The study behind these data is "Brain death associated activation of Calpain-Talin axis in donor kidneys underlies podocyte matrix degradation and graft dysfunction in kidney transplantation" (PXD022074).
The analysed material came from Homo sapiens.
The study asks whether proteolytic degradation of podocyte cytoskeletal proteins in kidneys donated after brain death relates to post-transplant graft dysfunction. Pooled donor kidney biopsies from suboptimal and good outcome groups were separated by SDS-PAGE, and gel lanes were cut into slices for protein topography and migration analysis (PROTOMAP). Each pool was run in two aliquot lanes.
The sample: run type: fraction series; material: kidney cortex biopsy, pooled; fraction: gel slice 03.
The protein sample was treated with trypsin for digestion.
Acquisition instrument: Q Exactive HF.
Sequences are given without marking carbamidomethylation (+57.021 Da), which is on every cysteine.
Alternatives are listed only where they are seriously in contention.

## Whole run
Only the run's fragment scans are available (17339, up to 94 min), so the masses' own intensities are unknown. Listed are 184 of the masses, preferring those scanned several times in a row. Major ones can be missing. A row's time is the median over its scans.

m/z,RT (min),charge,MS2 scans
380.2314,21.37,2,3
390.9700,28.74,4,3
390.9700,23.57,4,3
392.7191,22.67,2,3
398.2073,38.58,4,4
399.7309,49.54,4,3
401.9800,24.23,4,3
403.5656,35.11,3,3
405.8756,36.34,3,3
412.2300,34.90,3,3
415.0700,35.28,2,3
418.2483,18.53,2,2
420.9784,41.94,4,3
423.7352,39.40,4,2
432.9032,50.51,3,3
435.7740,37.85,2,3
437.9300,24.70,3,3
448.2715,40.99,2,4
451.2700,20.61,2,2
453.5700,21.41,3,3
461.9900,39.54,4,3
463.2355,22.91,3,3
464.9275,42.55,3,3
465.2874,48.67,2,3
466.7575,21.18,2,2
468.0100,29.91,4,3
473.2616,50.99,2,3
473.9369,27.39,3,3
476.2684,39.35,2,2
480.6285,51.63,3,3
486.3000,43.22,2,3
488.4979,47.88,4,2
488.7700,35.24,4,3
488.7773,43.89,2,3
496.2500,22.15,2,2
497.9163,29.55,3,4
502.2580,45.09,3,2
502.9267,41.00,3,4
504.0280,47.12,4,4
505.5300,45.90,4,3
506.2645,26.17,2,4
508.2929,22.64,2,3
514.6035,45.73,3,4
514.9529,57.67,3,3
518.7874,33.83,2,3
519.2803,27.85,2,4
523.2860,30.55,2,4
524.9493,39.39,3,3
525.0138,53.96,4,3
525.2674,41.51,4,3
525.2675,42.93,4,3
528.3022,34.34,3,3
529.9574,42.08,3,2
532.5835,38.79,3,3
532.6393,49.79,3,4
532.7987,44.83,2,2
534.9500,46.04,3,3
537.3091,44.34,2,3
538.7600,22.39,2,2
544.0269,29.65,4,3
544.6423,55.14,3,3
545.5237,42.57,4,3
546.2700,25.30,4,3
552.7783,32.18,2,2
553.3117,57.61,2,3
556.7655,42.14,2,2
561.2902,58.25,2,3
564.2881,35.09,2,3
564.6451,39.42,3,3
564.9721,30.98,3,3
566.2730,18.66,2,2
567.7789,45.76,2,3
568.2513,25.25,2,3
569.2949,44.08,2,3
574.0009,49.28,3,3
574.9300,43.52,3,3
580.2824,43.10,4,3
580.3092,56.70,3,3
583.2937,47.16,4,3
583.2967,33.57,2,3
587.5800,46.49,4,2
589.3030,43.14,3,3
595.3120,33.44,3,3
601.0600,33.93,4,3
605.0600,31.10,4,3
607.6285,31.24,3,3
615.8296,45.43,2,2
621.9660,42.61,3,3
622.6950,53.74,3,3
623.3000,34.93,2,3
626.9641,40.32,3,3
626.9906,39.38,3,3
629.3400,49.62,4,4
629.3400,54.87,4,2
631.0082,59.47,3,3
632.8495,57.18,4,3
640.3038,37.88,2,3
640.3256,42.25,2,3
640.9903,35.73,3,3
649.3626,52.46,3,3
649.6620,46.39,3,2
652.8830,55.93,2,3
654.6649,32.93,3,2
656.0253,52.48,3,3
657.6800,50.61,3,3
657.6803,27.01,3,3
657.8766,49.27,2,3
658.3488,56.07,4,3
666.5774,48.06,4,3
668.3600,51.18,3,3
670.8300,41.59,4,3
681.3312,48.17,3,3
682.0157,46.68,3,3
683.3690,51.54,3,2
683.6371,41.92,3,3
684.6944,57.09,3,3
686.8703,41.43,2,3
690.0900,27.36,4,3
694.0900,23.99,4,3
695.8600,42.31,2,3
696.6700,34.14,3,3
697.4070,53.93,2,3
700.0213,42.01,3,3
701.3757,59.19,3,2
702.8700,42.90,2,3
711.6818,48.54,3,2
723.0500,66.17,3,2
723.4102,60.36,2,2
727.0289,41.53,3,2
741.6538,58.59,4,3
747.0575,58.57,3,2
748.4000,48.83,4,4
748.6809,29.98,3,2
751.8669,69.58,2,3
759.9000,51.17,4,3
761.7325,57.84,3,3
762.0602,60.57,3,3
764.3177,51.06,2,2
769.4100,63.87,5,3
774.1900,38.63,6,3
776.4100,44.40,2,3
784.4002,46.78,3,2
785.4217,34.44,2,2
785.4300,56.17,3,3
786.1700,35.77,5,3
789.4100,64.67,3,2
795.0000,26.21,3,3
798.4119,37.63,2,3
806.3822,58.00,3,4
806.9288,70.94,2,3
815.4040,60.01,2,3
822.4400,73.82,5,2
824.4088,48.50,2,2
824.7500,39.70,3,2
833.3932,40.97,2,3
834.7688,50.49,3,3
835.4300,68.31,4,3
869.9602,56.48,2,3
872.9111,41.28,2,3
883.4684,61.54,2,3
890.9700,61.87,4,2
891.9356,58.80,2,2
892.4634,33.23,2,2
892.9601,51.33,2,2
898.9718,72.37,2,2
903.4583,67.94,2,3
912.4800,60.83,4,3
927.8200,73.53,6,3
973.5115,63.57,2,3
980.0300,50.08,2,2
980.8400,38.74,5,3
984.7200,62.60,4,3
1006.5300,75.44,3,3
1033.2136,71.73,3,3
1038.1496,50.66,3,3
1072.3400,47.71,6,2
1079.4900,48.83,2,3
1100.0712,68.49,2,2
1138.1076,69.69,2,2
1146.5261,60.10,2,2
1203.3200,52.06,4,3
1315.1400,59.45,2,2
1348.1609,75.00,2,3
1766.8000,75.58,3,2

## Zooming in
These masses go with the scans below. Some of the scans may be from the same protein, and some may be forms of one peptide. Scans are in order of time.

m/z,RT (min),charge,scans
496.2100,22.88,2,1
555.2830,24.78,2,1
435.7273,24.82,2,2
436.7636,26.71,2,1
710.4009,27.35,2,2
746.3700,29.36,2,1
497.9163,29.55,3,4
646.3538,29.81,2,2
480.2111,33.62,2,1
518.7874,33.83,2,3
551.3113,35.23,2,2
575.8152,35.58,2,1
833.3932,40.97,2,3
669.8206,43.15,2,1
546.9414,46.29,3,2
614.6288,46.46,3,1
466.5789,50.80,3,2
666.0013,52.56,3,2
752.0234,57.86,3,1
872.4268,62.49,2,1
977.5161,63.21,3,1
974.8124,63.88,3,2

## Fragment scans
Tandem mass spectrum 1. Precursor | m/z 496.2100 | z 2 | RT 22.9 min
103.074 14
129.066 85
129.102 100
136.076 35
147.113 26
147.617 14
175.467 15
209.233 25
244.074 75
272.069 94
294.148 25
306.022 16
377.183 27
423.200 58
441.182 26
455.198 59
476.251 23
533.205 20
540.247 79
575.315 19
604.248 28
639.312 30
Potential peptides:
* QCVYM(+15.99)M(+15.99)K [90%]
Protein: Cubilin (CUBN, O60494)
Annotation: 129.102 is y1-H2O; 136.076 is imm Y; 147.113 is y1; 272.069 is b2-NH3; 294.148 is y2; 377.183 is y3-CH4SO; 441.182 is y3; 540.247 is y4-CH4SO; 604.248 is y4; 639.312 is y5-CH4SO

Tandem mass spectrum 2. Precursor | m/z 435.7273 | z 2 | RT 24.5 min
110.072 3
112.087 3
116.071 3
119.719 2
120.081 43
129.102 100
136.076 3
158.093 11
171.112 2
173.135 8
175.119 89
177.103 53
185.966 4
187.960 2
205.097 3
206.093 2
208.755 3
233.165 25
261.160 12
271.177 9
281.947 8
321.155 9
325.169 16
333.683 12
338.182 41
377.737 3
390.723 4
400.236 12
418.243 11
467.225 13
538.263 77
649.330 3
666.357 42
Potential peptides:
* GFKAEYR [99%]
Protein: Cubilin (CUBN, O60494)
Annotation: 112.087 is imm R-NH3; 120.081 is imm F; 136.076 is imm Y; 158.093 is y1-NH3; 175.119 is y1; 177.103 is a2; 205.097 is b2; 321.155 is y2-NH3; 325.169 is y5-NH3++; 333.683 is y5++; 338.182 is y2; 467.225 is y3; 538.263 is y4; 649.330 is y5-NH3; 666.357 is y5

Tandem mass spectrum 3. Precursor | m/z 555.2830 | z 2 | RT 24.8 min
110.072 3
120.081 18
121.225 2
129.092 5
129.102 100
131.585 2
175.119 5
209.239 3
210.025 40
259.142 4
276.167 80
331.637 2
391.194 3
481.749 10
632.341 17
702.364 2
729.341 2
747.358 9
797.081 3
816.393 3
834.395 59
Potential peptides:
* FKSDQIDTR [99%]
Protein: Cubilin (CUBN, O60494)
Annotation: 120.081 is imm F; 175.119 is y1; 259.142 is b2-NH3; 276.167 is b2; 391.194 is y3; 481.749 is y8++; 632.341 is y5; 729.341 is y6-H2O; 747.358 is y6; 816.393 is b7-H2O; 834.395 is b7

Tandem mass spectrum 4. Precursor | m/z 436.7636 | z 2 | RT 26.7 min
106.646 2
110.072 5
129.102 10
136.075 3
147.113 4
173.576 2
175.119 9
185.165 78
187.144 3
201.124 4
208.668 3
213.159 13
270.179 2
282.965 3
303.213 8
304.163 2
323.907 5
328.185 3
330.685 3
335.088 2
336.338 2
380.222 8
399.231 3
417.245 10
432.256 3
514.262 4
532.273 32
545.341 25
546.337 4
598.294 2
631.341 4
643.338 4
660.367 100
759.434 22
Potential peptides:
* LVDLERK [99%]
Protein: Cubilin (CUBN, O60494)
Annotation: 129.102 is y1-H2O; 147.113 is y1; 185.165 is a2; 213.159 is b2; 303.213 is y2; 328.185 is b3; 330.685 is y5++; 380.222 is y6++; 432.256 is y3; 514.262 is internal-DLER; 545.341 is y4; 643.338 is y5-NH3; 660.367 is y5; 759.434 is y6

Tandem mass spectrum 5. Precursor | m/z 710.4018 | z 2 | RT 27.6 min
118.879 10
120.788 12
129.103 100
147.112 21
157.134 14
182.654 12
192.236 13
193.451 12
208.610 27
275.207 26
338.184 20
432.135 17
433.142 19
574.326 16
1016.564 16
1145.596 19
Potential peptides:
* KFQGLQQTVDKK [90%]
Protein: Cubilin (CUBN, O60494)
Annotation: 129.103 is y1-H2O; 147.112 is y1; 275.207 is y2; 574.326 is b5; 1016.564 is y9; 1145.596 is b10

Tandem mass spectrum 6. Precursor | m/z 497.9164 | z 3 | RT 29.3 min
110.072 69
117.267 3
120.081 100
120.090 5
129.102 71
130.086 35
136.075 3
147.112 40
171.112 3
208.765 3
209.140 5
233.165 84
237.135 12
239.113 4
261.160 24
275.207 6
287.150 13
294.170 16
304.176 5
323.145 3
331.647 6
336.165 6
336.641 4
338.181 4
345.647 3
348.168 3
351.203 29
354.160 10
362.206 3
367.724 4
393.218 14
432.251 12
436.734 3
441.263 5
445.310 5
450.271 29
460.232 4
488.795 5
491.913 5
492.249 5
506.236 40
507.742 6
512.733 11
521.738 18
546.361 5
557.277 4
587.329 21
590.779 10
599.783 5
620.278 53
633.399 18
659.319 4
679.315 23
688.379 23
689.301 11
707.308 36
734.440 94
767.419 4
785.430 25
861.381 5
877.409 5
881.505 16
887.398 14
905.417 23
Potential peptides:
* FRSDNSPTHVGFK [99%]
Protein: Cubilin (CUBN, O60494)
Annotation: 110.072 is imm H; 120.081 is imm F; 129.102 is y1-H2O; 130.086 is y1-NH3; 147.112 is y1; 209.140 is internal-HV-CO; 237.135 is internal-HV; 239.113 is internal-TH; 287.150 is b2-NH3; 294.170 is y5++; 304.176 is b2; 336.165 is internal-PTH; 338.181 is internal-THV; 345.647 is b6-NH3++; 351.203 is y3; 354.160 is b6++; 393.218 is y7++; 436.734 is y8++; 450.271 is y4; 491.913 is precursor-H2O+++; 492.249 is precursor-H2O+++ isotope; 506.236 is b4; 512.733 is b9-H2O++; 521.738 is b9++; 587.329 is y5; 590.779 is b11-H2O++; 599.783 is b11++; 620.278 is b5; 679.315 is a6; 688.379 is y6; 689.301 is b6-H2O; 707.308 is b6; 767.419 is y7-H2O; 785.430 is y7; 877.409 is a8; 887.398 is b8-H2O; 905.417 is b8

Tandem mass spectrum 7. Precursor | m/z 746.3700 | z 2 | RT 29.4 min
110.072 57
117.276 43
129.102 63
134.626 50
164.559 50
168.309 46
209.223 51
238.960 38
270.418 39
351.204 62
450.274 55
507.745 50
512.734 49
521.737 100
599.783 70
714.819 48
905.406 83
Same neutral mass as scan 6, at another charge and at about the same time. Shared peaks include that scan's b8, b9++, b11++, y3 and y4.
Potential peptides:
* FRSDNSPTHVGFK [90%]
Protein: Cubilin (CUBN, O60494)
Annotation: 110.072 is imm H; 129.102 is y1-H2O; 351.204 is y3; 450.274 is y4; 512.734 is b9-H2O++; 521.737 is b9++; 599.783 is b11++; 905.406 is b8

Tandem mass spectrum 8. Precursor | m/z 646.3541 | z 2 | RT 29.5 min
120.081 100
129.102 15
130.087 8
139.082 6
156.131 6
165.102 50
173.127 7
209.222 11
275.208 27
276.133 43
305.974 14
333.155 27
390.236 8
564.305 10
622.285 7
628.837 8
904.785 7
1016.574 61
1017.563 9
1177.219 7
Potential peptides:
* FQGLQQTVDKK [90%]
Protein: Cubilin (CUBN, O60494)
Annotation: 120.081 is imm F; 129.102 is y1-H2O; 130.087 is y1-NH3; 275.208 is y2; 276.133 is b2; 333.155 is b3; 390.236 is y3; 564.305 is b10-H2O++; 1016.574 is y9

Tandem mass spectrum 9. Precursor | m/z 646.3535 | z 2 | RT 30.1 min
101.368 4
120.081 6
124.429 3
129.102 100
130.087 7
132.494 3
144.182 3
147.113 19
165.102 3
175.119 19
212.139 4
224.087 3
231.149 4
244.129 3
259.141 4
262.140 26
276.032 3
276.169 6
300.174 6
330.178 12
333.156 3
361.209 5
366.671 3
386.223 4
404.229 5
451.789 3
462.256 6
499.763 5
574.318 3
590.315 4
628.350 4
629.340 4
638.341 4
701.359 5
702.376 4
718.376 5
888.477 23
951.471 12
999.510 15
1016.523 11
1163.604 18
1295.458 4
Potential peptides:
* KFQGLQQTVDK [99%]
Protein: Cubilin (CUBN, O60494)
Annotation: 120.081 is imm F; 129.102 is y1-H2O; 130.087 is y1-NH3; 147.113 is y1; 244.129 is y2-H2O; 259.141 is b2-NH3; 262.140 is y2; 276.169 is b2; 333.156 is internal-FQG; 361.209 is y3; 404.229 is b3; 462.256 is y4; 499.763 is y9-H2O++; 590.315 is y5; 718.376 is y6; 888.477 is y8; 999.510 is y9-NH3; 1163.604 is y10

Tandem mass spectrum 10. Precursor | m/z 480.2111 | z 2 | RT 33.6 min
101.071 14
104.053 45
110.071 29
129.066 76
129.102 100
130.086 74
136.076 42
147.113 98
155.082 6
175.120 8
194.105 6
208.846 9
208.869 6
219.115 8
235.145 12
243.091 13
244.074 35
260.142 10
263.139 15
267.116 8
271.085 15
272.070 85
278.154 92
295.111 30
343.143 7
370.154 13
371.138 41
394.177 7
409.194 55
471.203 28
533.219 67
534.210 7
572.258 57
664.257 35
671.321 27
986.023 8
Compared with scan 1, this peptide measures about 32.00 Da lighter. Recurring here: that scan's y1. Shifted by that mass: scan 1's y3 to 409.194, y4 to 572.258.
Potential peptides:
* QCVYMMK [99%]
Protein: Cubilin (CUBN, O60494)
Annotation: 101.071 is a1; 104.053 is imm M; 129.102 is y1-H2O; 130.086 is y1-NH3; 136.076 is imm Y; 147.113 is y1; 235.145 is internal-VY-CO; 260.142 is y2-H2O; 263.139 is internal-VY; 267.116 is internal-YM-CO; 271.085 is b2-H2O; 272.070 is b2-NH3; 278.154 is y2; 295.111 is internal-YM; 370.154 is b3-H2O; 371.138 is b3-NH3; 394.177 is internal-VYM; 409.194 is y3; 471.203 is precursor-H2O++; 533.219 is b4-H2O; 572.258 is y4; 664.257 is b5-H2O; 671.321 is y5

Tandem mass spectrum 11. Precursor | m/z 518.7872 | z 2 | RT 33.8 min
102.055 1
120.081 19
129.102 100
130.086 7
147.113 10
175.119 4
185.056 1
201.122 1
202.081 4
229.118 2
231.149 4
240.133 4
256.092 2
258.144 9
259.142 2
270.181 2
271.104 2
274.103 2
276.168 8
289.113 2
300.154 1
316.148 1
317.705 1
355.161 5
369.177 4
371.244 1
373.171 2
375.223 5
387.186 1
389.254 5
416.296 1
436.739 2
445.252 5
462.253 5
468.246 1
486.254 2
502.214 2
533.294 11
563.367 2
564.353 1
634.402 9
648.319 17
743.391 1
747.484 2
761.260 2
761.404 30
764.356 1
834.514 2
Potential peptides:
* FKIDASVEK [99%]
Protein: Cubilin (CUBN, O60494)
Annotation: 102.055 is imm E; 120.081 is imm F; 129.102 is y1-H2O; 130.086 is y1-NH3; 147.113 is y1; 201.122 is internal-ID-CO; 229.118 is internal-ID; 256.092 is internal-DAS-H2O; 258.144 is y2-H2O; 259.142 is b2-NH3; 274.103 is internal-DAS; 276.168 is b2; 300.154 is internal-IDA; 316.148 is y6-NH3++; 371.244 is b3-H2O; 373.171 is internal-DASV; 375.223 is y3; 387.186 is internal-IDAS; 389.254 is b3; 436.739 is y8-NH3++; 445.252 is y8++; 462.253 is y4; 533.294 is y5; 648.319 is y6; 743.391 is y7-H2O; 761.404 is y7
Looks chimeric with: SNSLAFIKR, 2+, precursor 518.30. Ions: 175.119 is y1; 202.081 is b2; 289.113 is b3; 416.296 is y3; 563.367 is y4; 634.402 is y5; 747.484 is y6; 834.514 is y7

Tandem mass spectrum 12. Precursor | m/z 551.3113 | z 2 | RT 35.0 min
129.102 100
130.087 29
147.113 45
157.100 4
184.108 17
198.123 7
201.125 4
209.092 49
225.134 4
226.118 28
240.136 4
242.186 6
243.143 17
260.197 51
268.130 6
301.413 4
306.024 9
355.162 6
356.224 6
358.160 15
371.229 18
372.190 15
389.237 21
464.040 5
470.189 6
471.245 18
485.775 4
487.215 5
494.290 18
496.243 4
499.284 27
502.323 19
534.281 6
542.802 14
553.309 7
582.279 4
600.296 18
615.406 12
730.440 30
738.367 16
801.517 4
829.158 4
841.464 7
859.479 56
Potential peptides:
* NKEDIIELK [99%]
Protein: Cubilin (CUBN, O60494)
Annotation: 129.102 is y1-H2O; 130.087 is y1-NH3; 147.113 is y1; 225.134 is b2-H2O; 226.118 is b2-NH3; 242.186 is y2-H2O; 243.143 is b2; 260.197 is y2; 355.162 is b3-NH3; 358.160 is internal-EDI; 371.229 is y3-H2O; 372.190 is b3; 389.237 is y3; 470.189 is b4-NH3; 471.245 is internal-EDII; 485.775 is y8-NH3++; 487.215 is b4; 494.290 is y8++; 502.323 is y4; 542.802 is precursor-NH3++; 582.279 is b5-H2O; 600.296 is b5; 615.406 is y5; 730.440 is y6; 841.464 is y7-H2O; 859.479 is y7

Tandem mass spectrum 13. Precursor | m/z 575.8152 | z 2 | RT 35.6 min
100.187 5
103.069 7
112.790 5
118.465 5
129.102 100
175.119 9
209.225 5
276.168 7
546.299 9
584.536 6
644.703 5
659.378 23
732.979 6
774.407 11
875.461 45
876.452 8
Potential peptides:
* FKTDLSINGR [99%]
Protein: Cubilin (CUBN, O60494)
Annotation: 175.119 is y1; 276.168 is b2; 546.299 is y5; 659.378 is y6; 774.407 is y7; 875.461 is y8

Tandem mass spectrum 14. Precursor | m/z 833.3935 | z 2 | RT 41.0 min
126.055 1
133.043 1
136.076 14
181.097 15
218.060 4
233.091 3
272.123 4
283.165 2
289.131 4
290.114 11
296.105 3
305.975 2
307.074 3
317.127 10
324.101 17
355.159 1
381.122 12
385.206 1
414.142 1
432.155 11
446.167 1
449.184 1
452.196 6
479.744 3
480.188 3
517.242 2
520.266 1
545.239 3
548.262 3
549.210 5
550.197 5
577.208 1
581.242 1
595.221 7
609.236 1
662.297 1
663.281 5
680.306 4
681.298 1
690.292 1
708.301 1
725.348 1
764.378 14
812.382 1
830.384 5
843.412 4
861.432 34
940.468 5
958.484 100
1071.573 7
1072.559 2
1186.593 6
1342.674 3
Potential peptides:
* YCGVDLPPPGSTTSSK [90%]
Protein: Cubilin (CUBN, O60494)
Annotation: 133.043 is imm C(cam); 136.076 is imm Y; 218.060 is internal-CG; 272.123 is internal-GVD; 296.105 is a2; 317.127 is internal-CGV; 324.101 is b2; 381.122 is b3; 385.206 is internal-GVDL; 432.155 is internal-CGVD; 452.196 is a4; 479.744 is y10++; 480.188 is b4; 577.208 is b5-H2O; 595.221 is b5; 680.306 is a6; 690.292 is b6-H2O; 708.301 is b6; 764.378 is y8; 843.412 is y9-H2O; 861.432 is y9; 940.468 is y10-H2O; 958.484 is y10; 1071.573 is y11; 1186.593 is y12; 1342.674 is y14

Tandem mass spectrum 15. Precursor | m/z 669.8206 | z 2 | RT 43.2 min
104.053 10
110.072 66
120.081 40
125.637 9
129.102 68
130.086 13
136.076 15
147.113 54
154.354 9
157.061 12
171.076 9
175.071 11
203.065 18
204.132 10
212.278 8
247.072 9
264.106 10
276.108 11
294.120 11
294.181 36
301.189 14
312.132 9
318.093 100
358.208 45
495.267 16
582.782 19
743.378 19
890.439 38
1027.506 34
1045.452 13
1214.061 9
Potential peptides:
* SSHGSAFELEFK [90%]
Protein: Cubilin (CUBN, O60494)
Annotation: 110.072 is imm H; 120.081 is imm F; 129.102 is y1-H2O; 130.086 is y1-NH3; 147.113 is y1; 157.061 is b2-H2O; 175.071 is b2; 294.120 is b3-H2O; 294.181 is y2; 312.132 is b3; 582.782 is y10++; 1027.506 is y9; 1045.452 is b10
Looks chimeric with: SDDMFTFHGPGK, 2+, precursor 669.79. Ions: 203.065 is b2; 204.132 is y2; 318.093 is b3; 358.208 is y4; 495.267 is y5; 743.378 is y7

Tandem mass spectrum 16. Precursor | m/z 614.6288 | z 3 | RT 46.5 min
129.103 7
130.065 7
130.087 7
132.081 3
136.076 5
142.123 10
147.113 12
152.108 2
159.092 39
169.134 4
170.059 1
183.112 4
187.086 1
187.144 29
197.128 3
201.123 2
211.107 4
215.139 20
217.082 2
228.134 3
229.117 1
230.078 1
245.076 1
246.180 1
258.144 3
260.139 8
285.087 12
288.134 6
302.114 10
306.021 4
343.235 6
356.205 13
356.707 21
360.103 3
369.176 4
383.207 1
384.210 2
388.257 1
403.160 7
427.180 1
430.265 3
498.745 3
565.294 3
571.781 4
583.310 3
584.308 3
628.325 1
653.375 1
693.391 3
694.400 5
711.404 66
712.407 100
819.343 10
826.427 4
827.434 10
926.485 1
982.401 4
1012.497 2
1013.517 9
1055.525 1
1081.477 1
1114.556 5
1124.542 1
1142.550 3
Potential peptides:
* LNDEDLSECLHQIQK [90%]
Protein: Cubilin (CUBN, O60494)
Annotation: 129.103 is y1-H2O; 130.087 is y1-NH3; 147.113 is y1; 211.107 is b2-NH3; 228.134 is b2; 258.144 is y2-NH3; 388.257 is y3; 571.781 is y9++; 628.325 is y10++; 653.375 is y5; 926.485 is y7; 1055.525 is y8; 1124.542 is y9-H2O; 1142.550 is y9

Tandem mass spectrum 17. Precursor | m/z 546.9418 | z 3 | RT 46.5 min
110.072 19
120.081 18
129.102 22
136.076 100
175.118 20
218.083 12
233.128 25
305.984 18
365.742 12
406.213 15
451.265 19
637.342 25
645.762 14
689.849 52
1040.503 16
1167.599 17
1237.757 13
Potential peptides:
* YPPNKECIWYIR [90%]
Protein: Cubilin (CUBN, O60494)
Annotation: 136.076 is imm Y; 175.118 is y1; 233.128 is a2; 451.265 is y3; 637.342 is y4; 689.849 is y10++; 1167.599 is y8

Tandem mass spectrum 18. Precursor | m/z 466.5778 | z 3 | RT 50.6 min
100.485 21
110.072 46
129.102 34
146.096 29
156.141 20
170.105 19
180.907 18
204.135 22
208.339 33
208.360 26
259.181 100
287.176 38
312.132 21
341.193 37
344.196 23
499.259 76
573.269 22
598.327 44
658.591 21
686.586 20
Potential peptides:
* (+26.02)-IFGNDNIVGTHGK [85%]
Protein: Cubilin (CUBN, O60494)
Annotation: 110.072 is imm H; 129.102 is y1-H2O; 204.135 is y2; 259.181 is a2; 287.176 is b2; 341.193 is y3; 344.196 is b3; 499.259 is y5; 573.269 is b5; 598.327 is y6

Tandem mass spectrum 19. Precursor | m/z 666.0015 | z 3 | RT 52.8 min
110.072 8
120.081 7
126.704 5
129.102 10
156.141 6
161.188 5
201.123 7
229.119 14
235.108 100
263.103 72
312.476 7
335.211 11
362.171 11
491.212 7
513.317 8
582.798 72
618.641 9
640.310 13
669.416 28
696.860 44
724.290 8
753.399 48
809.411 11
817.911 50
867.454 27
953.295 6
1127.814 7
Potential peptides:
* DFVEILDGGHEDAPLRGR [90%]
Protein: Cubilin (CUBN, O60494)
Annotation: 110.072 is imm H; 120.081 is imm F; 201.123 is internal-VE-CO; 229.119 is internal-VE; 235.108 is a2; 263.103 is b2; 335.211 is y6++; 362.171 is b3; 491.212 is b4; 582.798 is y11++; 640.310 is y12++; 669.416 is y6; 696.860 is y13++; 753.399 is y14++; 809.411 is y15-NH3++; 817.911 is y15++; 867.454 is y16++

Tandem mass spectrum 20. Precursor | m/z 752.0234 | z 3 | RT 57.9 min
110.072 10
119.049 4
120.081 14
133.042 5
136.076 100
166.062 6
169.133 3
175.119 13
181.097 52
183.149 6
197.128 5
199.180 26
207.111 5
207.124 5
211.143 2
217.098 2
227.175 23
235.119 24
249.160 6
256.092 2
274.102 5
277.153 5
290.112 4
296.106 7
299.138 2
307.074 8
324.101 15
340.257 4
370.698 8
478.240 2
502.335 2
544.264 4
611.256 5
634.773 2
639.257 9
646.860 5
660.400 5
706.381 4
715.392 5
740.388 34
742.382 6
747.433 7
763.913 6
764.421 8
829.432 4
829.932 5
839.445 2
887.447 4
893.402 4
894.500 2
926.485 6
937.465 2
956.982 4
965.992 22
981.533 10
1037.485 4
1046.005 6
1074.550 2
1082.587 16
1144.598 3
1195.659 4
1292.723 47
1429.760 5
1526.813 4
Potential peptides:
* YCGTDMPHPITSFSSALTLR [99%]
Protein: Cubilin (CUBN, O60494)
Annotation: 110.072 is imm H; 120.081 is imm F; 133.042 is imm C(cam); 136.076 is imm Y; 175.119 is y1; 183.149 is internal-PI-CO; 207.124 is internal-PH-CO; 211.143 is internal-PI; 235.119 is internal-PH; 256.092 is internal-GTD-H2O; 274.102 is internal-GTD; 296.106 is a2; 324.101 is b2; 502.335 is y4; 646.860 is y12++; 660.400 is y6; 706.381 is y13-H2O++; 715.392 is y13++; 747.433 is y7; 763.913 is y14++; 764.421 is y14++ isotope; 829.432 is y15++; 829.932 is y15++ isotope; 894.500 is y8; 937.465 is y17++; 956.982 is y18-H2O++; 965.992 is y18++; 981.533 is y9; 1037.485 is y19-NH3++; 1046.005 is y19++; 1082.587 is y10; 1195.659 is y11; 1292.723 is y12; 1429.760 is y13; 1526.813 is y14

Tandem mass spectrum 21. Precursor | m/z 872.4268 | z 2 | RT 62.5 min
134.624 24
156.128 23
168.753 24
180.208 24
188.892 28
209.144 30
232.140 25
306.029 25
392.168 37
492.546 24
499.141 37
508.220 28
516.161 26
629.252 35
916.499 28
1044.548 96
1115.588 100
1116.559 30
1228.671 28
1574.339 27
Potential peptides:
* DGDNNLAQQLAVLCGR [90%]
Protein: Cubilin (CUBN, O60494)
Annotation: 232.140 is y2; 392.168 is y3; 499.141 is b5-NH3; 516.161 is b5; 629.252 is b6; 916.499 is y8; 1044.548 is y9; 1115.588 is y10; 1228.671 is y11

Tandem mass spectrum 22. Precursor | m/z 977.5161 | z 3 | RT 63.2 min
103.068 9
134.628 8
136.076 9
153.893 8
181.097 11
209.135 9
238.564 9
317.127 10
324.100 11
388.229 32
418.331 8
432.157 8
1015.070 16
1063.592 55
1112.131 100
Potential peptides:
* YCGVDLPPPGSTTSSKLQVLLLTDGVGR [60%]
Protein: Cubilin (CUBN, O60494), if the peptide is right
Annotation: 136.076 is imm Y; 317.127 is internal-CGV; 324.100 is b2; 388.229 is y4; 432.157 is internal-CGVD; 1015.070 is y20++; 1063.592 is y21++

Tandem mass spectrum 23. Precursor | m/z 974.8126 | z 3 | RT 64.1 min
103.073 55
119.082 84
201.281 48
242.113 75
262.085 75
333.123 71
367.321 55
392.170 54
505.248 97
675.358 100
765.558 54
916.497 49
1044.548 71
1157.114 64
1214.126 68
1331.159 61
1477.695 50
Relative to scan 21, the neutral mass is about 1178.58 Da heavier. The peaks in common include scan 21's y3, y8 and y9.
Potential peptides:
* TCAYDSLVIRDGDNNLAQQLAVLCGR [90%]
Protein: Cubilin (CUBN, O60494)
Annotation: 262.085 is b2; 333.123 is b3; 392.170 is y3; 505.248 is y4; 675.358 is y6; 916.497 is y8; 1044.548 is y9; 1214.126 is y22++; 1331.159 is y24++

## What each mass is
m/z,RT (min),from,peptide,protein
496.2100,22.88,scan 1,QCVYM(+15.99)M(+15.99)K,CUBN
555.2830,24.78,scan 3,FKSDQIDTR,CUBN
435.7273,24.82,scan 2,GFKAEYR,CUBN
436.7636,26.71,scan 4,LVDLERK,CUBN
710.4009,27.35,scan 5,KFQGLQQTVDKK,CUBN
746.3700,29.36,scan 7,FRSDNSPTHVGFK,CUBN
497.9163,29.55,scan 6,FRSDNSPTHVGFK,CUBN
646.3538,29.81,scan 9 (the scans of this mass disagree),KFQGLQQTVDK,CUBN
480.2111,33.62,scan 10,QCVYMMK,CUBN
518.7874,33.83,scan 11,FKIDASVEK,CUBN
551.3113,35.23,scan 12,NKEDIIELK,CUBN
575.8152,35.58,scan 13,FKTDLSINGR,CUBN
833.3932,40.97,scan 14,YCGVDLPPPGSTTSSK,CUBN
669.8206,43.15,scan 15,SSHGSAFELEFK,CUBN
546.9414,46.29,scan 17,YPPNKECIWYIR,CUBN
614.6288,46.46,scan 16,LNDEDLSECLHQIQK,CUBN
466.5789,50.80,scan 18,(+26.02)-IFGNDNIVGTHGK,CUBN
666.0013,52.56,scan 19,DFVEILDGGHEDAPLRGR,CUBN
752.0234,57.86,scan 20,YCGTDMPHPITSFSSALTLR,CUBN
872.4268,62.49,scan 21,DGDNNLAQQLAVLCGR,CUBN
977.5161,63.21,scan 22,YCGVDLPPPGSTTSSKLQVLLLTDGVGR (uncertain),"CUBN, if the peptide is right"
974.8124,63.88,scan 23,TCAYDSLVIRDGDNNLAQQLAVLCGR,CUBN

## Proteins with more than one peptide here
- Scans 1, 2, 3, 4, 5, 6, 7, 8, 9, 10, 11, 12, 13, 14, 15, 16, 17, 18, 19, 20, 21 and 23: 20 peptides of Cubilin (CUBN, O60494). These scans cover residues 73-96, 117-134, 733-739, 798-806, 1143-1151, 1197-1208, 1269-1275, 1350-1365, 1411-1422, 1488-1497, 1678-1715, 1850-1862, 2031-2056 and 2316-2328 of its 3623 residues. Scan 22 may belong here too.